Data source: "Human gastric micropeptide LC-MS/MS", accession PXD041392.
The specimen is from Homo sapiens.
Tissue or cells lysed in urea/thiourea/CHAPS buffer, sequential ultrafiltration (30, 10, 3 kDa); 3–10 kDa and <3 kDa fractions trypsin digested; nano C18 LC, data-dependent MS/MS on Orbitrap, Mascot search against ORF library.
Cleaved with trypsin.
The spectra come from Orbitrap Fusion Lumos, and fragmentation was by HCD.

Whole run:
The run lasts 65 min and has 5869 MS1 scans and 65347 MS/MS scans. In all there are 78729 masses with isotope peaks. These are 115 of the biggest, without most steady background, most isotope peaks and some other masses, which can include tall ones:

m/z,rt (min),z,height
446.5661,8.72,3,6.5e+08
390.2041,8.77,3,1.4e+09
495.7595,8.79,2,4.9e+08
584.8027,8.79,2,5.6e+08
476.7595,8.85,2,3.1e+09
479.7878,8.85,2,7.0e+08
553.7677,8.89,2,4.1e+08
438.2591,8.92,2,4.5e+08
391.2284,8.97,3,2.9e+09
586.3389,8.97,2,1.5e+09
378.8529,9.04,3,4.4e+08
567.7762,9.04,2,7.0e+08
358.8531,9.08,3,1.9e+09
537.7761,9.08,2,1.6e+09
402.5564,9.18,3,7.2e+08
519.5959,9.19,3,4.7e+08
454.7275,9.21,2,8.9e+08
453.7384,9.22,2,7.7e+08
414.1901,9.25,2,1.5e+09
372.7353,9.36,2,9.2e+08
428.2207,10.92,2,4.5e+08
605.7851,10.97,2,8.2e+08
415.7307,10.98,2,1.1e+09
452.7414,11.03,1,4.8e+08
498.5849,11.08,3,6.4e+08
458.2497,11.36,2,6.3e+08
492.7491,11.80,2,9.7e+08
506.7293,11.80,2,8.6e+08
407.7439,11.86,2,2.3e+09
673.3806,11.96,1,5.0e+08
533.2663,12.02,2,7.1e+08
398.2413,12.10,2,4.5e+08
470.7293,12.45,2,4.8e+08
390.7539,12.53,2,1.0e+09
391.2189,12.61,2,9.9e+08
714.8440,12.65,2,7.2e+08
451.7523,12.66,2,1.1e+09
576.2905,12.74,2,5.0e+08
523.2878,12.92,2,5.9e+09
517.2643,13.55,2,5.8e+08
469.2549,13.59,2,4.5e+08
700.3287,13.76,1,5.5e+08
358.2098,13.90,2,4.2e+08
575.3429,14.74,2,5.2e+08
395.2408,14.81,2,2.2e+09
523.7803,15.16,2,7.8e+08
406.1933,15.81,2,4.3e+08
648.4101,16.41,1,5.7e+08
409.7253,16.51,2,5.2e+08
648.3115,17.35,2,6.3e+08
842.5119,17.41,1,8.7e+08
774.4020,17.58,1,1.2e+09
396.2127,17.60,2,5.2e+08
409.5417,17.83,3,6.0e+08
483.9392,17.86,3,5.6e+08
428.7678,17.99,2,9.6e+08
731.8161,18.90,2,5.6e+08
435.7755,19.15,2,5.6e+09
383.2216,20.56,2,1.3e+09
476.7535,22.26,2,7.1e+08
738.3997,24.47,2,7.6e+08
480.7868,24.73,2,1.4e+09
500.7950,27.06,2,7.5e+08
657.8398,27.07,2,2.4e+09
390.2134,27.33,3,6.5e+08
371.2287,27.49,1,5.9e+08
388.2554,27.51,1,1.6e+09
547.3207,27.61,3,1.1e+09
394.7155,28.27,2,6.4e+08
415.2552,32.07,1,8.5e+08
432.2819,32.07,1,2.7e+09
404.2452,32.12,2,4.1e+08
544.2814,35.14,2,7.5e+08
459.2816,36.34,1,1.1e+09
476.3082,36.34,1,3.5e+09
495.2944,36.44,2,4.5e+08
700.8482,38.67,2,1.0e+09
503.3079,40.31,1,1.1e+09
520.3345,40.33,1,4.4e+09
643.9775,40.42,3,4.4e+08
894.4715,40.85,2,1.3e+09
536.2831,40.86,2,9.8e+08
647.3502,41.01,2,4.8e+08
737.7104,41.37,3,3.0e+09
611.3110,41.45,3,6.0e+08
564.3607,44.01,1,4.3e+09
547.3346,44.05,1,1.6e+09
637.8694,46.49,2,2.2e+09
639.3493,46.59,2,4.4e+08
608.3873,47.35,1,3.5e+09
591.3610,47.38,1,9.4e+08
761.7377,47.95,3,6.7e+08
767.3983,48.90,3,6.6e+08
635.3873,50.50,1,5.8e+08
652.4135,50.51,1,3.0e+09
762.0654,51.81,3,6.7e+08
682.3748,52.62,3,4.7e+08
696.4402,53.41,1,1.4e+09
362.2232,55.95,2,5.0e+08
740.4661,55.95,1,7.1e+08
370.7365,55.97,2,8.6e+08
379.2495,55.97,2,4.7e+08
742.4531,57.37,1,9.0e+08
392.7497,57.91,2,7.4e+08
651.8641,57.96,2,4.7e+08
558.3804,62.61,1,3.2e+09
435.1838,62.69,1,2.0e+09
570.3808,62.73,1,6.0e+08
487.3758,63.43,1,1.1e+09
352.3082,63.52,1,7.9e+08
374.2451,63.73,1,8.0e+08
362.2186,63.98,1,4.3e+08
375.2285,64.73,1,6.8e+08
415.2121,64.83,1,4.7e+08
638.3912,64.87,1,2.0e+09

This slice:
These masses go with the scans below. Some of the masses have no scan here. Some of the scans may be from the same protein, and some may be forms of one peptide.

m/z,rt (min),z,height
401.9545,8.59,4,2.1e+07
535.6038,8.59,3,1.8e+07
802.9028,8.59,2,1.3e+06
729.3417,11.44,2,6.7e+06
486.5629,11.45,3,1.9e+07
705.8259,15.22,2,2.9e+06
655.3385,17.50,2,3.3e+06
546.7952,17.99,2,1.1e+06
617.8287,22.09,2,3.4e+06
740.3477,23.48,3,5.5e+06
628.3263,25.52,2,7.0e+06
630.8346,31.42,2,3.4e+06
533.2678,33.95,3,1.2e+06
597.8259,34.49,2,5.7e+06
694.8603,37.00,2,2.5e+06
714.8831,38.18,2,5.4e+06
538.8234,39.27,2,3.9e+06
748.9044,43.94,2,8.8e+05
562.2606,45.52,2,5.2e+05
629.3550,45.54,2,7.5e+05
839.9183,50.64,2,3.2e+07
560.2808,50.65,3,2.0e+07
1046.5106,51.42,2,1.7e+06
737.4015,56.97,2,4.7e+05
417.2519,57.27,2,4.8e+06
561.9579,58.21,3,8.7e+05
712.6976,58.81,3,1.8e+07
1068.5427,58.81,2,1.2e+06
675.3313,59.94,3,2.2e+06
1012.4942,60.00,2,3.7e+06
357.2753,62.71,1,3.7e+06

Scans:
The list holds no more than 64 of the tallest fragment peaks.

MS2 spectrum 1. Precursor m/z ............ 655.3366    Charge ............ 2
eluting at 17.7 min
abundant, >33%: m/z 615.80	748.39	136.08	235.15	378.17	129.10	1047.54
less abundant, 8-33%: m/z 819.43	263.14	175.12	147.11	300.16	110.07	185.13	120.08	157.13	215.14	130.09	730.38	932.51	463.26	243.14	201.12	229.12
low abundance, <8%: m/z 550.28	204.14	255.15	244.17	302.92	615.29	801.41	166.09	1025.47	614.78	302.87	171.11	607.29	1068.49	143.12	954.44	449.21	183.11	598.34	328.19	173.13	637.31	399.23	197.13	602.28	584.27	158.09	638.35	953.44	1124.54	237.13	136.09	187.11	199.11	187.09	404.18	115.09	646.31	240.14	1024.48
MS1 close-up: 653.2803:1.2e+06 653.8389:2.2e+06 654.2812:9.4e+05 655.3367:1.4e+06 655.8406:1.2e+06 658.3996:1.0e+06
Ion assignments:
  748.39 y8
  136.08 immonium Y
  235.15 a2
  378.17 b3
  129.10 y1-H2O
  1047.54 y11
  819.43 y9
  263.14 b2
  147.11 y1
  300.16 int DLA
  185.13 int LA
  157.13 int LA-CO
  130.09 y1-NH3
  730.38 y8-H2O
  932.51 y10
  201.12 y2-NH3
  229.12 int DL
  550.28 y6
  801.41 y9-H2O
  171.11 int PT-CO
  328.19 int VDL
  399.23 int VDLA
  199.11 int PT
Peptide: YVDLAPTSGTSAK
Confidence: confident, 99%

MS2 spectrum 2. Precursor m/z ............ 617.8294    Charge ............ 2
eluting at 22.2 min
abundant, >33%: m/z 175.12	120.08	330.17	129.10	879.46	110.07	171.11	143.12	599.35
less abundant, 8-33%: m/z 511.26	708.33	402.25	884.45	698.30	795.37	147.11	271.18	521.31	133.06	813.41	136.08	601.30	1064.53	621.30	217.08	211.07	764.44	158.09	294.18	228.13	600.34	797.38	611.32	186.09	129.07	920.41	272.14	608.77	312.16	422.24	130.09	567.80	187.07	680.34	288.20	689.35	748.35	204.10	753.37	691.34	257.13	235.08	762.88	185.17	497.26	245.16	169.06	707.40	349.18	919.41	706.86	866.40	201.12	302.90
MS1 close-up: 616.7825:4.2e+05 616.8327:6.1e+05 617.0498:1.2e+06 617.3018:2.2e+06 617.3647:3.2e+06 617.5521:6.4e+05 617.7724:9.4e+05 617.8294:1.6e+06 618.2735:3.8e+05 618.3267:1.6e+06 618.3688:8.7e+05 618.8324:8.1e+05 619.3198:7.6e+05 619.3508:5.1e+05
Ion assignments:
  120.08 immonium F
  129.10 y1-H2O
  879.46 y8
  171.11 b2
  143.12 a2
  147.11 y1
  521.31 y4
  813.41 b9
  1064.53 y10
  764.44 y7
  294.18 y2
  228.13 b3
  422.24 y3
  130.09 y1-NH3
  257.13 int AGQ
  707.40 y6
Peptide: VAGQDGSVVQFK
Confidence: confident, 99%
Probable co-eluting peptide: RLLEGEDAHLSSSQFSSGSQSSR/4 at m/z 617.05, with y1 175.12, y3 349.18, y6 621.30, y7 708.33, y8 795.37, b8 884.45

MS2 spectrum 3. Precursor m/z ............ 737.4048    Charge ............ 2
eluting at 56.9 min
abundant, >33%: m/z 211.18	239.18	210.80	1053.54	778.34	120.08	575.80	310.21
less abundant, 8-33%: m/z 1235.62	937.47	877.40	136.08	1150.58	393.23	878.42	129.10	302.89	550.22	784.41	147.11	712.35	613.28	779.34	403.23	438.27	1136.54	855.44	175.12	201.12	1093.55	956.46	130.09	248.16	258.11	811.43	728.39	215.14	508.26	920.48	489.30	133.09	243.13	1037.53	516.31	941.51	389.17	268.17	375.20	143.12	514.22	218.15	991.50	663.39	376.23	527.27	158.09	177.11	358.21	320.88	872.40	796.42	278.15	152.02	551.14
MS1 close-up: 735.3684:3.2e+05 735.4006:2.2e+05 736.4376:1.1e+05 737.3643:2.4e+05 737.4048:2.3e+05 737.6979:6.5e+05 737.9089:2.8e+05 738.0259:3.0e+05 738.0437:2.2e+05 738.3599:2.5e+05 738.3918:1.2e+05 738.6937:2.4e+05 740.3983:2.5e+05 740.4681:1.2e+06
Ion assignments: none
Peptide: no peptide assigned

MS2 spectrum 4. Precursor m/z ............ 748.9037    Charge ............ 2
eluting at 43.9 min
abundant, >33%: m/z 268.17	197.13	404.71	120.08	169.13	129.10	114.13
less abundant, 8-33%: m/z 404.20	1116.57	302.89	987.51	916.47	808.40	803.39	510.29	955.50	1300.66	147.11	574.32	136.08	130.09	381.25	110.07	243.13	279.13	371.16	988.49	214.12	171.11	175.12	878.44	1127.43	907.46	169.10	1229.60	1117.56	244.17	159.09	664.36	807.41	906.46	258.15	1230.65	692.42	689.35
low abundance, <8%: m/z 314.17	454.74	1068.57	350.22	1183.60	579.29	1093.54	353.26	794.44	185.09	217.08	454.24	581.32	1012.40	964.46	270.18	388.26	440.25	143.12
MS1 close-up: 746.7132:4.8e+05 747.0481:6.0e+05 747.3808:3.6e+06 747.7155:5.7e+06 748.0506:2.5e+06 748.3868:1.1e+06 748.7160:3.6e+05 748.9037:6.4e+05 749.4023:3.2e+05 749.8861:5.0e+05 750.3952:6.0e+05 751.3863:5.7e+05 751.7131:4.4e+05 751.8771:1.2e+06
Ion assignments:
  268.17 b3
  197.13 b2
  169.13 a2
  129.10 y1-H2O
  1116.57 y10
  987.51 y9
  916.47 y8
  803.39 y7
  510.29 b5
  1300.66 y12
  147.11 y1
  574.32 y5
  130.09 y1-NH3
  381.25 b4
  243.13 int IE
  906.46 b9-NH3
  258.15 y2-NH3
  689.35 y6
  314.17 int AIE
  353.26 a4
  581.32 b6
  388.26 y3
Peptide: (+26.02)-VAAIEALNDGELQK
Confidence: fairly confident, 85%

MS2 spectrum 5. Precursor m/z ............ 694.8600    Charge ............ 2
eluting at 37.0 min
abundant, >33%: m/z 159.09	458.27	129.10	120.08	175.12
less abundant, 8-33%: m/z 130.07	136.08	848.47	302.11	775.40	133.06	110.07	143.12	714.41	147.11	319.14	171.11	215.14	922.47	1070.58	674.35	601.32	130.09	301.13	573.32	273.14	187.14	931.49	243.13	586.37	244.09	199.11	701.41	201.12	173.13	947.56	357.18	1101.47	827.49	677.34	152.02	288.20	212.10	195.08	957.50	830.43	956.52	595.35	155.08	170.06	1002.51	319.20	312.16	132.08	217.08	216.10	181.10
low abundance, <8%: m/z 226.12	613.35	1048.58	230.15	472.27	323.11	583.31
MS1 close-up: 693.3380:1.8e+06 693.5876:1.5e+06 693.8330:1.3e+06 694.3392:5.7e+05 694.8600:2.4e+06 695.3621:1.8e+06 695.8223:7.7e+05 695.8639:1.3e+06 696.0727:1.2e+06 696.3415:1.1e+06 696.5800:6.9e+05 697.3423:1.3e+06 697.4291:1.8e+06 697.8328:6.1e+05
Ion assignments:
  159.09 immonium W
  302.11 y2-NH3
  133.06 y1
  714.41 b6
  319.14 y2
  215.14 b2
  1070.58 b9
  601.32 b5
  301.13 y2-H2O
  187.14 a2
  357.18 int LEN
  827.49 b7
  956.52 b8
  472.27 b4
  583.31 b5-H2O
Peptide: LTKEEILENWN
Confidence: confident, 99%

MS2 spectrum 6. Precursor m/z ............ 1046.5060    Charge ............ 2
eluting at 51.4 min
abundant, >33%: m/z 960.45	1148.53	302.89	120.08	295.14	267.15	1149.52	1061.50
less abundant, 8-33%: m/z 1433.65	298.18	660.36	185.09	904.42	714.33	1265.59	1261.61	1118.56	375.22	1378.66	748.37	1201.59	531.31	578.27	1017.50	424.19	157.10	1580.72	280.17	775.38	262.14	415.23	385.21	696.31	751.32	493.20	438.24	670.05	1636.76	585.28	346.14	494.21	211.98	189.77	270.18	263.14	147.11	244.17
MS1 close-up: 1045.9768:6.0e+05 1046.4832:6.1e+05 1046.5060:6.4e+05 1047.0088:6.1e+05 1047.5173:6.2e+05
Ion assignments:
  298.18 b3
  660.36 y6
  185.09 b2
  904.42 y8
  714.33 b7
  1265.59 y11
  1118.56 y10
  375.22 y3
  1378.66 y12
  1201.59 y11-CH4SO
  531.31 y5
  1017.50 y9
  157.10 a2
  280.17 b3-H2O
  775.38 y7
  262.14 y2
  385.21 b4
  696.31 b7-H2O
  438.24 b5-H2O
  1636.76 y14
  585.28 b6
  270.18 a3
  147.11 y1
Peptide: SPLSAEELM(+15.99)TIEDEGVLDK
Confidence: confident, 99%

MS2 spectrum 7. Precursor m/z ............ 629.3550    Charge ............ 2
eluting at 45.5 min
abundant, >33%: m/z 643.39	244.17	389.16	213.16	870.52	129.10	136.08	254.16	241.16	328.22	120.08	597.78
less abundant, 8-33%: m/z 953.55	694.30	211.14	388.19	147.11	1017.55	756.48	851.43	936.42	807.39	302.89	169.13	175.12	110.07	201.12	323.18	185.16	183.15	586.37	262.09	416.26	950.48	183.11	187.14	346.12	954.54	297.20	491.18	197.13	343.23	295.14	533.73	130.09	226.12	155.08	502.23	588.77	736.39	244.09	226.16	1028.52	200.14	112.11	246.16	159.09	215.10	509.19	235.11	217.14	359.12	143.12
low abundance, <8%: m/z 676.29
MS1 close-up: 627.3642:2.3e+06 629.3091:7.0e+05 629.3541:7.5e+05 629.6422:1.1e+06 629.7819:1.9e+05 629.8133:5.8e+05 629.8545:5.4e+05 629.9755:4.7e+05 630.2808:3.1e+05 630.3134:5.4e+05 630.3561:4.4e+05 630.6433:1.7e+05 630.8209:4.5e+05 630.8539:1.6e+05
Ion assignments:
  643.39 y7
  213.16 a2
  870.52 y9
  241.16 b2
  953.55 y10-CH4SO
  388.19 b3
  1017.55 y10
  756.48 y8
  175.12 y1
  586.37 y6
  416.26 y4
  502.23 b4
  246.16 y2
Peptide: (+26.02)-TLM(+15.99)NLGGLAVAR
Confidence: leaning, 80%

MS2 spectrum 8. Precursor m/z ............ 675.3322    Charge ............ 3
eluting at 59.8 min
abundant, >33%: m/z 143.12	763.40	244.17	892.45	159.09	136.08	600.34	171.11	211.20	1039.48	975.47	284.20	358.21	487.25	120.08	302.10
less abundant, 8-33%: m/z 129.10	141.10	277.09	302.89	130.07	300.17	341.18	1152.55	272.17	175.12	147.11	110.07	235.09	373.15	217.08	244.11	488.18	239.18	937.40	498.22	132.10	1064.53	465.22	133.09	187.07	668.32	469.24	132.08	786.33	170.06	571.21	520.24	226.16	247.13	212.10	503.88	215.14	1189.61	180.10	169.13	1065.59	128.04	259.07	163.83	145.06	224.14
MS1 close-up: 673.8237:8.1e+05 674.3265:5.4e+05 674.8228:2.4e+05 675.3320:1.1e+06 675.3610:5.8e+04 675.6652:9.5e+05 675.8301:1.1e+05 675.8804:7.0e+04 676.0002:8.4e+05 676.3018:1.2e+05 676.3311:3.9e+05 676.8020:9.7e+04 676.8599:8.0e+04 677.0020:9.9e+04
Ion assignments:
  143.12 a2
  763.40 y6
  244.17 y2
  892.45 y7
  159.09 immonium W
  136.08 immonium Y
  600.34 y5
  171.11 b2
  1039.48 y8
  975.47 y16-NH3^2
  284.20 b3
  358.21 y3
  487.25 y4
  302.10 int GED
  129.10 y1-H2O
  277.09 int M(+15.99)E
  300.17 int IW
  341.18 y3-NH3
  1152.55 y9
  272.17 int IW-CO
  147.11 y1
  373.15 int WGE
  217.08 int DT
  244.11 int WG
  488.18 int WGED
  187.07 int GE
  469.24 y4-H2O
  520.24 y8^2
  226.16 y2-H2O
  212.10 int NP
  215.14 int TL
  1189.61 y10-CH4SO
  259.07 int M(+15.99)E-H2O
Peptide: GIIWGEDTLM(+15.99)EYLENPK
Confidence: confident, 99%

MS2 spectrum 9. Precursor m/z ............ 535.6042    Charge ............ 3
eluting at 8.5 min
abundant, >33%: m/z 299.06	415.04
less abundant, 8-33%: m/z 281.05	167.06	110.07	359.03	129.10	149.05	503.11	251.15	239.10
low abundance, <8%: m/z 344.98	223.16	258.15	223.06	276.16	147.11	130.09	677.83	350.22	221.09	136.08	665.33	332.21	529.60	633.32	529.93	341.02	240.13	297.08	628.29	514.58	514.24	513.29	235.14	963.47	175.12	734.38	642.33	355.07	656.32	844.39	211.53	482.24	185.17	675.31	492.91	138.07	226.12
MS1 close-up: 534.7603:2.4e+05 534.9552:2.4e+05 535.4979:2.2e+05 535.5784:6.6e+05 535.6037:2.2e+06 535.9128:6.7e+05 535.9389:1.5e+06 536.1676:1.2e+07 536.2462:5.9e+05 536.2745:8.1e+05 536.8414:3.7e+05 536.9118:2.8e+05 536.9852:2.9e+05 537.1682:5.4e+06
Ion assignments:
  110.07 immonium H
  129.10 y1-H2O
  251.15 b2
  223.16 a2
  258.15 y2-H2O
  276.16 y2
  147.11 y1
  130.09 y1-NH3
  677.83 y11^2
  350.22 b3
  136.08 immonium Y
  665.33 b11^2
  332.21 b3-H2O
  529.60 prec-H2O^3
  633.32 y5
  529.93 prec-NH3^3
  628.29 y10^2
  513.29 b4
  734.38 y12^2
  642.33 b5
  656.32 b11-H2O^2
  844.39 b7
  482.24 y8^2
Peptide: HLVYESDKNKDEK
Confidence: confident, 99%

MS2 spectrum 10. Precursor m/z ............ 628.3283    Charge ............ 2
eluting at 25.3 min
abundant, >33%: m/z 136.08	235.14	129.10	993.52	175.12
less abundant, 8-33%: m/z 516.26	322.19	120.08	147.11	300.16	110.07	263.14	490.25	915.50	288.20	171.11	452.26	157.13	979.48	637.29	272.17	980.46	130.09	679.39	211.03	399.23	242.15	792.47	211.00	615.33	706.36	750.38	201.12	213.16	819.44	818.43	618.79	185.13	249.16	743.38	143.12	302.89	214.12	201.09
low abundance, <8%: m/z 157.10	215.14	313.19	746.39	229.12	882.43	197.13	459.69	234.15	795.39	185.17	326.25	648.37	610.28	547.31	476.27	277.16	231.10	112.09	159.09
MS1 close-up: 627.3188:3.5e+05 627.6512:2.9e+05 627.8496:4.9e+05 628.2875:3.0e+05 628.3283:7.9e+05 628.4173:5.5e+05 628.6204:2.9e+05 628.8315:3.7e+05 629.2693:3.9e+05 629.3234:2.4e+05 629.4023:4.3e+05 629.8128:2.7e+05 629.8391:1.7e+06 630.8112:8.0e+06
Ion assignments:
  136.08 immonium Y
  235.14 a2
  129.10 y1-H2O
  993.52 y9
  147.11 y1
  263.14 b2
  130.09 y1-NH3
  706.36 y6
  819.44 y7
  234.15 y2
  476.27 y4
Peptide: YVSSLTEEISK
Confidence: confident, 99%

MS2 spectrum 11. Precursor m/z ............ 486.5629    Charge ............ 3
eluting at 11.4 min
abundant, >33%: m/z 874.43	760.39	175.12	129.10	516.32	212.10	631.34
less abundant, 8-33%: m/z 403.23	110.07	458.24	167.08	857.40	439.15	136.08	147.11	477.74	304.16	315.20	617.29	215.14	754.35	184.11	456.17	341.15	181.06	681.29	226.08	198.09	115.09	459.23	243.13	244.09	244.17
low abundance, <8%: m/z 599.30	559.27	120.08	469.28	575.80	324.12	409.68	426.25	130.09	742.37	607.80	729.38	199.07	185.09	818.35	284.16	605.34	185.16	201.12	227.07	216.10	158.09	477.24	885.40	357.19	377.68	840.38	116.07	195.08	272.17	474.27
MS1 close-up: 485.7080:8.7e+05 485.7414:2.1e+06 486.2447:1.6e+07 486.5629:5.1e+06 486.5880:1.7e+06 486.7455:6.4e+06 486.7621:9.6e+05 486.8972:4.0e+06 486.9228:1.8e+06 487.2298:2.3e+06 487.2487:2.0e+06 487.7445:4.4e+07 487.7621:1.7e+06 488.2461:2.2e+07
Ion assignments:
  175.12 y1
  110.07 immonium H
  617.29 y5-CH4SO
  754.35 y6-CH4SO
  341.15 b3
  681.29 y5
  226.08 b2-H2O
  244.09 b2
  559.27 y9^2
  575.80 y10-CH4SO^2
  324.12 b3-NH3
  409.68 y6^2
  607.80 y10^2
  818.35 y6
  227.07 b2-NH3
  216.10 a2
  158.09 y1-NH3
  377.68 y6-CH4SO^2
Peptide: QDPSVLHTEEM(+15.99)R
Confidence: fairly confident, 90%

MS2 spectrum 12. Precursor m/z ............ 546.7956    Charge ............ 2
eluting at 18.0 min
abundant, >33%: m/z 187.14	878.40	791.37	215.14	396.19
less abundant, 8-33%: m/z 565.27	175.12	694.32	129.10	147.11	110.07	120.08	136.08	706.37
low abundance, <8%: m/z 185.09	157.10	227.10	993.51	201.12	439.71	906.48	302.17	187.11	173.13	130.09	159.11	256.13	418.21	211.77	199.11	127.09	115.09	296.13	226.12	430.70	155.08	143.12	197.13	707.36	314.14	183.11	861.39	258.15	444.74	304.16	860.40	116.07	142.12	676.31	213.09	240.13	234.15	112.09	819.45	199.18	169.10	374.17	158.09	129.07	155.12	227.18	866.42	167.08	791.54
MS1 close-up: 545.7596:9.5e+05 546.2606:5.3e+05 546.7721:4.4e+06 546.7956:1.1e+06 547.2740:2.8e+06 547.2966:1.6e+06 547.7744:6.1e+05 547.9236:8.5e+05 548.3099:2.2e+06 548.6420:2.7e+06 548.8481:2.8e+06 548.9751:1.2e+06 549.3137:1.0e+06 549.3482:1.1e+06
Relative to scan 10, this peptide measures about 163.07 Da lighter. Recurring here: that scan's y1, y2, y6, y7 and y9.
Ion assignments:
  129.10 y1-H2O
  147.11 y1
  706.37 y6
  993.51 y9
  906.48 y8
  187.11 b2
  130.09 y1-NH3
  159.11 a2
  256.13 b3-H2O
  444.74 y8-H2O^2
  234.15 y2
  819.45 y7
  169.10 b2-H2O
Peptide: VSSLTEEISK
Confidence: fairly confident, 90%

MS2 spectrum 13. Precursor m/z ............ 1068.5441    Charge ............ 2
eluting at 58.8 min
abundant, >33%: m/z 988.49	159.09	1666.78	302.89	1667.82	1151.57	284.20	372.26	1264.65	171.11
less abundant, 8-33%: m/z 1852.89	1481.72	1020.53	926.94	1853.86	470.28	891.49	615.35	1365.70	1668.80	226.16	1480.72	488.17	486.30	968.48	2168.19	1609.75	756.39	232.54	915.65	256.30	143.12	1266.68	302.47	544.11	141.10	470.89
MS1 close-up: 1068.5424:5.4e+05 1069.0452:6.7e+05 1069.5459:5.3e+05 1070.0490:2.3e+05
Compared with scan 8, this peptide measures about 112.10 Da heavier. The peaks in common include scan 8's b2 and b3. Shifted by that mass: scan 8's y8 to 1151.57 (y9 here), y9 to 1264.65 (y10 here).
Ion assignments:
  159.09 immonium W
  1666.78 y14
  1151.57 y9
  284.20 b3
  372.26 y3
  1264.65 y10
  171.11 b2
  1852.89 y15
  1481.72 y12 iso1
  1020.53 y8
  926.94 y15^2
  470.28 b4
  891.49 y7
  615.35 y5
  1365.70 y11
  226.16 int PK
  1480.72 y12
  488.17 int WGED
  486.30 y4
  1609.75 y13
  143.12 a2
Peptide: GIIWGEDTLMEYLENPKK
Confidence: confident, 99%

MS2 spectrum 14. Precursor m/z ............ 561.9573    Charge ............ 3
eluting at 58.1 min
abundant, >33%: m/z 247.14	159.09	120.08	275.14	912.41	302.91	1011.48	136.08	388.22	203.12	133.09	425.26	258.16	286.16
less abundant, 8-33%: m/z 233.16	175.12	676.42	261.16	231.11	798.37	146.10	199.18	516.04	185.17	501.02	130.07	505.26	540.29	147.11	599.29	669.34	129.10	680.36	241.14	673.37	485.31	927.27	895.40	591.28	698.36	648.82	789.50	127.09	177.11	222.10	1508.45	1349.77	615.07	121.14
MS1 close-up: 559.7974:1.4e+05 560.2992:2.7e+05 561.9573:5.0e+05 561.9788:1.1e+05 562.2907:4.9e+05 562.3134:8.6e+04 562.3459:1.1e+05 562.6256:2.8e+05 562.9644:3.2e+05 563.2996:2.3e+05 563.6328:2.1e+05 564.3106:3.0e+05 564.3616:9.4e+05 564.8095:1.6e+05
Ion assignments:
  247.14 a2
  159.09 immonium W
  120.08 immonium F
  275.14 b2
  912.41 y7
  1011.48 y8
  388.22 b3
  425.26 y3
  258.16 int VW-CO
  286.16 int VW
  233.16 int FL-CO
  175.12 y1
  261.16 int FL
  798.37 y6
  540.29 y4
  599.29 y9^2
  669.34 y5
  673.37 b5
  895.40 y7-NH3
  648.82 y10^2
Peptide: (+26.02)-TFLVWVNEEDHLR
Confidence: leaning, 80%

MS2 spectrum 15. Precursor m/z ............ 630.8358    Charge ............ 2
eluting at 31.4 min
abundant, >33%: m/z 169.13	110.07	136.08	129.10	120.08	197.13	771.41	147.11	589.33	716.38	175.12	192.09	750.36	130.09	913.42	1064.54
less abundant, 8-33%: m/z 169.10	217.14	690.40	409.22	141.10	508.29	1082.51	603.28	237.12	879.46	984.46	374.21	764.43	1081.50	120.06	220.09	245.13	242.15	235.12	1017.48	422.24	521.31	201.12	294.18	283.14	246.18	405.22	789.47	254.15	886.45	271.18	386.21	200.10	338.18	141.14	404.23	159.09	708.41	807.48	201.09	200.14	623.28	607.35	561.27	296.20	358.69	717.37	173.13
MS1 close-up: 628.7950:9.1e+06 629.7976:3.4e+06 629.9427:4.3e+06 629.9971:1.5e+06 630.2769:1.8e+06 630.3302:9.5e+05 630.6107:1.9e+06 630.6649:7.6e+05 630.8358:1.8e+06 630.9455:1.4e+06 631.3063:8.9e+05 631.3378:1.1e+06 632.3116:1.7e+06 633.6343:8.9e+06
Compared with scan 2, the neutral mass is about 26.01 Da heavier. Shared peaks include that scan's y1, y2, y3, y4, y7, y8 and y10. Shifted by that mass: scan 2's b2 to 197.13, b3 to 254.15.
Ion assignments:
  169.13 a2
  129.10 y1-H2O
  120.08 immonium F
  197.13 b2
  147.11 y1
  130.09 y1-NH3
  1064.54 y10
  879.46 y8
  764.43 y7
  422.24 y3
  521.31 y4
  294.18 y2
  254.15 b3
  404.23 y3-H2O
  623.28 b7-H2O
Peptide: (+26.02)-VAGQDGSVVQFK
Confidence: fairly confident, 85%

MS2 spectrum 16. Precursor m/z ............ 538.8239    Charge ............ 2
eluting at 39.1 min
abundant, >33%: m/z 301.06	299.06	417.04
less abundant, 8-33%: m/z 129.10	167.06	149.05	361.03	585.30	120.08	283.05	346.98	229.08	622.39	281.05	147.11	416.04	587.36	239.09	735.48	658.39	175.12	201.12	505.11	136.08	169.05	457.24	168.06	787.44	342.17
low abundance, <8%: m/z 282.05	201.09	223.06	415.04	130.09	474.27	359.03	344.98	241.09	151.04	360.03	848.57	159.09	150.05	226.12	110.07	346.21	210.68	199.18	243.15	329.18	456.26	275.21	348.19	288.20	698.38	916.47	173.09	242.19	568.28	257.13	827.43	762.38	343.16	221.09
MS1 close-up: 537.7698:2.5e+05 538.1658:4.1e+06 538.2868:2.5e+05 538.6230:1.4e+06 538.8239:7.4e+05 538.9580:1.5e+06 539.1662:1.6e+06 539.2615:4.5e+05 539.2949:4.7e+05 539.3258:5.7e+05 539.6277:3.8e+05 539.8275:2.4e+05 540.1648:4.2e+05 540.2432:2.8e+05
Ion assignments:
  129.10 y1-H2O
  229.08 b2
  622.39 y5
  147.11 y1
  735.48 y6
  136.08 immonium Y
  342.17 b3
  201.09 a2
  130.09 y1-NH3
  275.21 y2
Peptide: (+42.01)-ADLIAYLKK
Confidence: doubtful, 35%

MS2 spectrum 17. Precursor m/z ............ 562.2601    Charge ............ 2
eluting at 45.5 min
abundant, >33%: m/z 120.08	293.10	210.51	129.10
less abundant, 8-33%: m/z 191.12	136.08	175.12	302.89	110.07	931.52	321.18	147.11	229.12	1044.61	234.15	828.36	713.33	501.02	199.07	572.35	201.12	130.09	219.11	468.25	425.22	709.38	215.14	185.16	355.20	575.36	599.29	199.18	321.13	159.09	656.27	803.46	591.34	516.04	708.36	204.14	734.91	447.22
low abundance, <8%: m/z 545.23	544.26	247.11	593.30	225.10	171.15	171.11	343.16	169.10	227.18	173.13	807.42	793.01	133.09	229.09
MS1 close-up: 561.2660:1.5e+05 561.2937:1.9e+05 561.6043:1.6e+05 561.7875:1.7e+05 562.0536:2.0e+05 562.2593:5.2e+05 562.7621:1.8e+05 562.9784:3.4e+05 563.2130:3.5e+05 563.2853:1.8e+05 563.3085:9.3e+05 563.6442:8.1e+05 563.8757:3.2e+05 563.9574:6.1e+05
Ion assignments:
  120.08 immonium F
  129.10 y1-H2O
  321.18 y3
  147.11 y1
  234.15 y2
  828.36 y7
  713.33 y6
  130.09 y1-NH3
  468.25 y4
  599.29 y5
  656.27 b6
  343.16 int LDN
Peptide: (-17.03)-QALDNMFSSK
Confidence: confident, 99%
Probable co-eluting peptide: AFLSSHLQDLSTIVR/3 at m/z 562.97, with y1 175.12, b2 219.11, y5 575.36, y7 803.46, y8 931.52, y9 1044.61

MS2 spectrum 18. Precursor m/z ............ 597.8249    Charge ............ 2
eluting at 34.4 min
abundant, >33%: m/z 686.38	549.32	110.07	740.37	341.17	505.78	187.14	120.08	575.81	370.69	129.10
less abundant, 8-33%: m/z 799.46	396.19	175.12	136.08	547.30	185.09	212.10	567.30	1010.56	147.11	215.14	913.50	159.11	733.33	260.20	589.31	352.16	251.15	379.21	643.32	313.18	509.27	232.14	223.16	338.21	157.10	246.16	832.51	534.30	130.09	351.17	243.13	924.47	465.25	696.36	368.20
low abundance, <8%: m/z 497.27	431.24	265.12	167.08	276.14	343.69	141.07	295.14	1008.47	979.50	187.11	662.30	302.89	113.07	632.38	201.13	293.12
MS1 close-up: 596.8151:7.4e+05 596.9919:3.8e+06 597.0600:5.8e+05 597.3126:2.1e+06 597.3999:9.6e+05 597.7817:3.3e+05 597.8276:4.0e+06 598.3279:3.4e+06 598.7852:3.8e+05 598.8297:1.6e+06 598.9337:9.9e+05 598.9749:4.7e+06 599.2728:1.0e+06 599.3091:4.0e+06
Ion assignments:
  686.38 y6
  549.32 y5
  110.07 immonium H
  505.78 y9^2
  120.08 immonium F
  799.46 y7
  396.19 b4
  175.12 y1
  185.09 b2
  212.10 int PN
  1010.56 y9
  913.50 y8
  589.31 prec-NH3^2
  251.15 int LH
  379.21 y3
  509.27 b5
  232.14 y2
  223.16 int LH-CO
  157.10 a2
  534.30 y10^2
  368.20 a4
  497.27 y9-NH3^2
  167.08 b2-H2O
  343.69 y6^2
Peptide: (+26.02)-TGPNLHGLFGR
Confidence: leaning, 80%

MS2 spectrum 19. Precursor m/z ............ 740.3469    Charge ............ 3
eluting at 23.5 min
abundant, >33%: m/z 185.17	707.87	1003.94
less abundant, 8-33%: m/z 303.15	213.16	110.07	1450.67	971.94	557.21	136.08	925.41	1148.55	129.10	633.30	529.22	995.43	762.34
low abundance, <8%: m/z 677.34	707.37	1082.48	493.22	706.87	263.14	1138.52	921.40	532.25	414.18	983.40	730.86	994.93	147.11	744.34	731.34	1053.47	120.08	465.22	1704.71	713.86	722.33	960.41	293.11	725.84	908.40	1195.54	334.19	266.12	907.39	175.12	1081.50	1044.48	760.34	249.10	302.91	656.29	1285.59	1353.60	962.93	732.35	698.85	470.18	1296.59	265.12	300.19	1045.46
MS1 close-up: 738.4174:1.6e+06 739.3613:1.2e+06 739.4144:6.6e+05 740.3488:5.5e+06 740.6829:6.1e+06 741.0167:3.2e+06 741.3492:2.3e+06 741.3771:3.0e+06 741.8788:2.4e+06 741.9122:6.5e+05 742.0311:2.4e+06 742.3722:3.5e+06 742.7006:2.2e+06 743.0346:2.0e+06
Ion assignments:
  185.17 a2
  1003.94 y19^2
  303.15 y2
  213.16 b2
  110.07 immonium H
  1450.67 y14
  971.94 y19-CH4SO^2
  136.08 immonium Y
  925.41 y7
  633.30 y5
  995.43 y19-NH3^2
  762.34 y6
  263.14 int VY
  532.25 y4
  414.18 y3-NH3
  994.93 y19-H2O^2
  744.34 y6-H2O
  1053.47 y20^2
  120.08 immonium F
  293.11 int YE
  725.84 y14^2
  908.40 y7-H2O iso1
  266.12 int QH
  907.39 y7-H2O
  1044.48 y20-H2O^2
  1353.60 y13
  470.18 int GM(+15.99)QH
  1296.59 y12
  265.12 int YE-CO
  300.19 b3
Peptide: LVSGM(+15.99)QHPGSAGGVYETTQHF
Confidence: confident, 99%

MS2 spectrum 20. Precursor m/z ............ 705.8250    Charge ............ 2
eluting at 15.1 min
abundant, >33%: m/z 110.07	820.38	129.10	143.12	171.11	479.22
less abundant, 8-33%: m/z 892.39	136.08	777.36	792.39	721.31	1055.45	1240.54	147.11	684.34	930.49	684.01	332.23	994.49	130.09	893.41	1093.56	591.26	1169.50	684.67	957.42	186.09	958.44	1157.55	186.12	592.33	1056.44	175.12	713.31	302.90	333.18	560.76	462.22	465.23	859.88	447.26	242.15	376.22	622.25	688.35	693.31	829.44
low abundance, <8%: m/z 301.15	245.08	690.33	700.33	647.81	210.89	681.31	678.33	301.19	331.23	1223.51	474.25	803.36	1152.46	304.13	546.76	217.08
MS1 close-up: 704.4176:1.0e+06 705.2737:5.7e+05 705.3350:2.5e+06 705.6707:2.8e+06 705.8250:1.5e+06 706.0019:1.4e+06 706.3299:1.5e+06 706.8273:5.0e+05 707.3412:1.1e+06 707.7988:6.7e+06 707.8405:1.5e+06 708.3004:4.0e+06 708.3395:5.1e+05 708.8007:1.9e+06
Ion assignments:
  820.38 b8
  129.10 y1-H2O
  143.12 a2
  171.11 b2
  892.39 y8
  136.08 immonium Y
  777.36 y7
  792.39 a8
  721.31 b7
  1055.45 y9
  1240.54 y11
  147.11 y1
  130.09 y1-NH3
  591.26 y5
  1169.50 y10
  186.09 int AN
  333.18 y3
  462.22 y4
  242.15 b3
  690.33 y6
  1223.51 y11-NH3
  803.36 b8-NH3
  1152.46 y10-NH3
Peptide: AVANYDSVEEGEK
Confidence: confident, 99%

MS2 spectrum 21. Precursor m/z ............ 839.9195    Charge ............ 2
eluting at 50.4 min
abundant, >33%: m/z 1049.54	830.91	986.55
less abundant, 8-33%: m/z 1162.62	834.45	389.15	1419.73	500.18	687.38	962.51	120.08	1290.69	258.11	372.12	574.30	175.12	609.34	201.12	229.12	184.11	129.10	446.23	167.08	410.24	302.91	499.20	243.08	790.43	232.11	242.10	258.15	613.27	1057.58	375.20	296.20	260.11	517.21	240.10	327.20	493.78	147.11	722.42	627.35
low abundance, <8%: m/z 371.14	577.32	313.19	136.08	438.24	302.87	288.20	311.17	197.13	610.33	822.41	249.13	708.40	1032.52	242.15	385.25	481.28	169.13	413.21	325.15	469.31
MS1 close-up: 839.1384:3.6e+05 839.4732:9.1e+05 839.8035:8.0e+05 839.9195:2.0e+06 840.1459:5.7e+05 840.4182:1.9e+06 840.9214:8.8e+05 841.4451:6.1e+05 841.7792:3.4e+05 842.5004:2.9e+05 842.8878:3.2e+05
Ion assignments:
  1049.54 y9
  830.91 prec-H2O^2
  1162.62 y10
  834.45 y7
  389.15 b3
  1419.73 y12
  500.18 b4-NH3
  687.38 y6
  962.51 y8
  120.08 immonium F
  1290.69 y11
  258.11 int EQ
  372.12 b3-NH3
  574.30 y5
  175.12 y1
  201.12 int IS
  446.23 y4
  499.20 b4-H2O
  243.08 b2-NH3
  232.11 a2
  242.10 b2-H2O
  613.27 b5-NH3
  375.20 y3
  260.11 b2
  517.21 b4
  240.10 int EQ-H2O
  371.14 b3-H2O
  313.19 int LQA
  1032.52 y9-NH3
  242.15 int QI
Peptide: QMEQISQFLQAAER
Confidence: confident, 99%

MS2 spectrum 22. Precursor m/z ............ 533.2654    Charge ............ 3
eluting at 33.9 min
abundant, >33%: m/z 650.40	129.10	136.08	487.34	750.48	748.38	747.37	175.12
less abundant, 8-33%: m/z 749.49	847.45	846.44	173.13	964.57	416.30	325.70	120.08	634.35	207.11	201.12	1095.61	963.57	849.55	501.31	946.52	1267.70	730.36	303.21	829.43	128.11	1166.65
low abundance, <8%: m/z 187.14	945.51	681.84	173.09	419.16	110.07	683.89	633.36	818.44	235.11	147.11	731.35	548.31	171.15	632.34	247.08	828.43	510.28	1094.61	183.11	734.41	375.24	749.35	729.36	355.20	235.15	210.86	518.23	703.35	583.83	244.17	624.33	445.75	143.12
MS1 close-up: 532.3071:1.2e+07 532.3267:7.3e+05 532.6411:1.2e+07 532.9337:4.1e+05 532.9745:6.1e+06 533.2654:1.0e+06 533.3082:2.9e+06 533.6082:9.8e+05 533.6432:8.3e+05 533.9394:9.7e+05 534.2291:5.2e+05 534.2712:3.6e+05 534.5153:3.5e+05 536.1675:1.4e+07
Ion assignments: none
Peptide: unidentified

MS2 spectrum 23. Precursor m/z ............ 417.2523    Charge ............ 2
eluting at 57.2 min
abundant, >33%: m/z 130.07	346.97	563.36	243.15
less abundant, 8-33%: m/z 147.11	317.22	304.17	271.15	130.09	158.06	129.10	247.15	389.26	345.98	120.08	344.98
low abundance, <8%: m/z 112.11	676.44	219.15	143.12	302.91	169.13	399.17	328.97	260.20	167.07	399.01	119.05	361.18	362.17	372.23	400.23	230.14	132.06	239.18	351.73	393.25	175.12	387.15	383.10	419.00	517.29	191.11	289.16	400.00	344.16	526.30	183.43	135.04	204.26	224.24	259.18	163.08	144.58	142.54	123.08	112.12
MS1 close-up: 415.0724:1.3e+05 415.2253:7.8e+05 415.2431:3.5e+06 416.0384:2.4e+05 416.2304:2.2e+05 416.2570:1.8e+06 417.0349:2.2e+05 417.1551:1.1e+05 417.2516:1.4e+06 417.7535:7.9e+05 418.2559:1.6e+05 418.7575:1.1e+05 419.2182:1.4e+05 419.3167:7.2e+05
Ion assignments:
  130.07 a1
  563.36 y5
  243.15 a2
  147.11 y1
  317.22 y3
  304.17 int FVG
  271.15 b2
  130.09 y1-NH3
  158.06 b1
  129.10 y1-H2O
  247.15 int FV
  120.08 immonium F
  676.44 y6
  219.15 int FV-CO
  260.20 y2
  517.29 b4
Peptide: (+26.02)-MIFVGIK
Confidence: fairly confident, 90%

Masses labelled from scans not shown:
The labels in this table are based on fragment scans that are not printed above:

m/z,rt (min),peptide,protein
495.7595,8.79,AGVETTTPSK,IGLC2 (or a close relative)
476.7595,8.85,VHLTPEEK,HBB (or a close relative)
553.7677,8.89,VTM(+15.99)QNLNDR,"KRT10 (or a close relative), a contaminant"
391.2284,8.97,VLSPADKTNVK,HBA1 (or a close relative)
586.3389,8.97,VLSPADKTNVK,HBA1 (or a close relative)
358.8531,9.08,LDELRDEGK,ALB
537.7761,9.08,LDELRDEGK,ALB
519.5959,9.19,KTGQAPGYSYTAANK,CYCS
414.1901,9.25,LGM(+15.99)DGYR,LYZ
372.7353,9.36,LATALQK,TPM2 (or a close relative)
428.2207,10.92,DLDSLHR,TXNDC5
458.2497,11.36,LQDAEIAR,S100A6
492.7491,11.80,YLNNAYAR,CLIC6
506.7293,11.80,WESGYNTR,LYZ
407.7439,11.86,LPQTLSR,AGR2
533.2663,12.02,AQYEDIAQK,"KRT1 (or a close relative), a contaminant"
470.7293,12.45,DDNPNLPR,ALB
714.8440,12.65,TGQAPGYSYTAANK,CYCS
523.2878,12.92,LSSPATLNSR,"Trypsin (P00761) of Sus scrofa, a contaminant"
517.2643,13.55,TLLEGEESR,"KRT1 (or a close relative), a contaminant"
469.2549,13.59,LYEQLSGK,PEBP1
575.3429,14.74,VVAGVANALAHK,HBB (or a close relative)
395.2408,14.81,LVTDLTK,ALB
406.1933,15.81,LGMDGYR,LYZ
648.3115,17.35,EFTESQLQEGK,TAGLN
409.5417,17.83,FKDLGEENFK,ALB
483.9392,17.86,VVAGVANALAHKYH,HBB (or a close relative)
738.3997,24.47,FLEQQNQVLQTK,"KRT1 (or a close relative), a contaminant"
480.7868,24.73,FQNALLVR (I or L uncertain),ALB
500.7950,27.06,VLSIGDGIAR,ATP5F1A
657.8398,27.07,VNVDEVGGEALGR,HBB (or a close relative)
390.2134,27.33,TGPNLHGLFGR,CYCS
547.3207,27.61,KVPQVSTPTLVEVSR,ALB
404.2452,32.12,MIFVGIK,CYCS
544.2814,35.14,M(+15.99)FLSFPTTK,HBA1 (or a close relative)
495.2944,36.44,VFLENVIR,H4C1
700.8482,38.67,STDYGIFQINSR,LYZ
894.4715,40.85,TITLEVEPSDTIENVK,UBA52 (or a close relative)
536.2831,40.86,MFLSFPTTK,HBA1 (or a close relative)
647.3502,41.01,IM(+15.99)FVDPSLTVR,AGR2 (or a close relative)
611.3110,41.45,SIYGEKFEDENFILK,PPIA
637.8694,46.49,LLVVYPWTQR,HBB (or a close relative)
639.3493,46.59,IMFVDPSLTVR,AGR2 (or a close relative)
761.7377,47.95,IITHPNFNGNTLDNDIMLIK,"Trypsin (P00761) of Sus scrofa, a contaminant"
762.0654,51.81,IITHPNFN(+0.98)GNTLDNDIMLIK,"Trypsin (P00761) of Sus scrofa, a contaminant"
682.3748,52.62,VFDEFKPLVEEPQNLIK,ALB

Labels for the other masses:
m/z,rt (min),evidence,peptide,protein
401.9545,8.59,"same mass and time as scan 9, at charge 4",HLVYESDKNKDEK,RCN1
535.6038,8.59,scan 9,HLVYESDKNKDEK,RCN1
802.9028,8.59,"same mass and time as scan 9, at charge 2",HLVYESDKNKDEK,RCN1
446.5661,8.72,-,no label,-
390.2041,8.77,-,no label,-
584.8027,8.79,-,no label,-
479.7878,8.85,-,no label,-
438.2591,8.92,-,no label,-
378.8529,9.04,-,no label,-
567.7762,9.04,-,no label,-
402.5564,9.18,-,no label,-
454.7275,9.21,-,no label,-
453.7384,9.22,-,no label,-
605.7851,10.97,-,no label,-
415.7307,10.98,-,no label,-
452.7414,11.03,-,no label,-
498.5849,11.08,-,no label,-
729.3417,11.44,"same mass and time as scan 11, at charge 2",QDPSVLHTEEM(+15.99)R,ST13 (or a close relative)
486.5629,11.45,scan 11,QDPSVLHTEEM(+15.99)R,ST13 (or a close relative)
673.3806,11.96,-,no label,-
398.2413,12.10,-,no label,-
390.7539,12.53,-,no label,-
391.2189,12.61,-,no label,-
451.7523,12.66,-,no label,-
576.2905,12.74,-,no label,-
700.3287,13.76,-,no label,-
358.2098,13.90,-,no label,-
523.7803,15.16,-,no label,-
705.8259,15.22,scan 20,AVANYDSVEEGEK,HSD17B4
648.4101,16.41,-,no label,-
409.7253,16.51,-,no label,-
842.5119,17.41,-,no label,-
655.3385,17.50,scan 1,YVDLAPTSGTSAK,HSD17B4
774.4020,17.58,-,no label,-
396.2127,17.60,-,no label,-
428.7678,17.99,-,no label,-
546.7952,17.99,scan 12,VSSLTEEISK,LMAN1
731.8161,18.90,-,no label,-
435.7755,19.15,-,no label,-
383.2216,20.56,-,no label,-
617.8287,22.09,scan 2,VAGQDGSVVQFK,SUMO2 (or a close relative)
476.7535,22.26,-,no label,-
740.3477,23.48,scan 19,LVSGM(+15.99)QHPGSAGGVYETTQHF,LMAN1
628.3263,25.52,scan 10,YVSSLTEEISK,LMAN1
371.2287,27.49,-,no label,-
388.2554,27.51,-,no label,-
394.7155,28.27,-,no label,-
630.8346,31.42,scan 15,(+26.02)-VAGQDGSVVQFK,SUMO2 (or a close relative)
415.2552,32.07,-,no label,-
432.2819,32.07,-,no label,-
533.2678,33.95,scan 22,no label,-
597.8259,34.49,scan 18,(+26.02)-TGPNLHGLFGR (uncertain),"CYCS, if the peptide is right"
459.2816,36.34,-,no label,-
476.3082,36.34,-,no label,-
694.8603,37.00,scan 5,LTKEEILENWN,RCN1
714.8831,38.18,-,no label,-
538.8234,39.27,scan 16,(+42.01)-ADLIAYLKK (only a guess),"CYCS, if the peptide is right"
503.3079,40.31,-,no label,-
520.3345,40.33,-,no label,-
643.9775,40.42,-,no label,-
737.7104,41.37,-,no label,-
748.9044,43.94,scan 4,(+26.02)-VAAIEALNDGELQK,ST13 (or a close relative)
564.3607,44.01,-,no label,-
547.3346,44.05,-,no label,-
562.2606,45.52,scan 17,(-17.03)-QALDNMFSSK,GKN2
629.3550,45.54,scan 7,(+26.02)-TLM(+15.99)NLGGLAVAR (uncertain),"TAGLN2, if the peptide is right"
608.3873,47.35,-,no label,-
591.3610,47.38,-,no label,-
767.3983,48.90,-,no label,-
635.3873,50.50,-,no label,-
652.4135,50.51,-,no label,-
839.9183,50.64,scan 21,QMEQISQFLQAAER,TAGLN2
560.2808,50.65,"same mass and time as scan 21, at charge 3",QMEQISQFLQAAER,TAGLN2
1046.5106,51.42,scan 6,SPLSAEELM(+15.99)TIEDEGVLDK,SMTN
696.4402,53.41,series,"likely a PEG-type polymer or detergent, one of a series 44.026 Da apart in neutral mass",-
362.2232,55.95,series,"likely a PEG-type polymer or detergent, one of a series 44.026 Da apart in neutral mass",-
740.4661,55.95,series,"likely a PEG-type polymer or detergent, one of a series 44.026 Da apart in neutral mass",-
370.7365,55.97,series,"likely a PEG-type polymer or detergent, one of a series 44.026 Da apart in neutral mass",-
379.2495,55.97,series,"likely a PEG-type polymer or detergent, one of a series 44.026 Da apart in neutral mass",-
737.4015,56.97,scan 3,no label,-
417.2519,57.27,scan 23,(+26.02)-MIFVGIK,CYCS
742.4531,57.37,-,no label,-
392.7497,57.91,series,"likely a PEG-type polymer or detergent, one of a series 44.026 Da apart in neutral mass",-
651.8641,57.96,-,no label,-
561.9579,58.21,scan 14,(+26.02)-TFLVWVNEEDHLR (uncertain),"CKB, if the peptide is right"
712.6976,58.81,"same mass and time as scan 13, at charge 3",GIIWGEDTLMEYLENPKK,CYCS
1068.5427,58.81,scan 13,GIIWGEDTLMEYLENPKK,CYCS
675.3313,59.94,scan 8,GIIWGEDTLM(+15.99)EYLENPK,CYCS
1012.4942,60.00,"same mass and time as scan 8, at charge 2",GIIWGEDTLM(+15.99)EYLENPK,CYCS
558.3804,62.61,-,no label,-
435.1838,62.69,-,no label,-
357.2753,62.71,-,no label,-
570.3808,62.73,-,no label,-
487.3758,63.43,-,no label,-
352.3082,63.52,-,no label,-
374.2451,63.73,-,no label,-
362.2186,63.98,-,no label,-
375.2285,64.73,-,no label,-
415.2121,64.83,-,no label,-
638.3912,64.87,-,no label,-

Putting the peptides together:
- Scans 1 and 20: 2 peptides of Peroxisomal multifunctional enzyme type 2 (HSD17B4, P51659). These scans cover residues 69-81 and 602-614 of its 736 residues.
- Scans 4 and 11: 2 peptides of Hsc70-interacting protein (ST13, P50502). These scans cover residues 18-29 and 119-132 of its 369 residues. Each could also come from a close relative.
- Scans 5 and 9: 2 peptides of Reticulocalbin-1 (RCN1, Q15293). These scans cover residues 287-310 of its 331 residues.
- Scans 8, 13 and 23: 3 peptides of Cytochrome c (CYCS, P99999). These scans cover residues 57-74 and 81-87 of its 105 residues. Scans 16 and 18 may belong here too.
- Scans 10, 12 and 19: 3 peptides of Protein ERGIC-53 (LMAN1, P49257). These scans cover residues 362-372 and 416-436 of its 510 residues.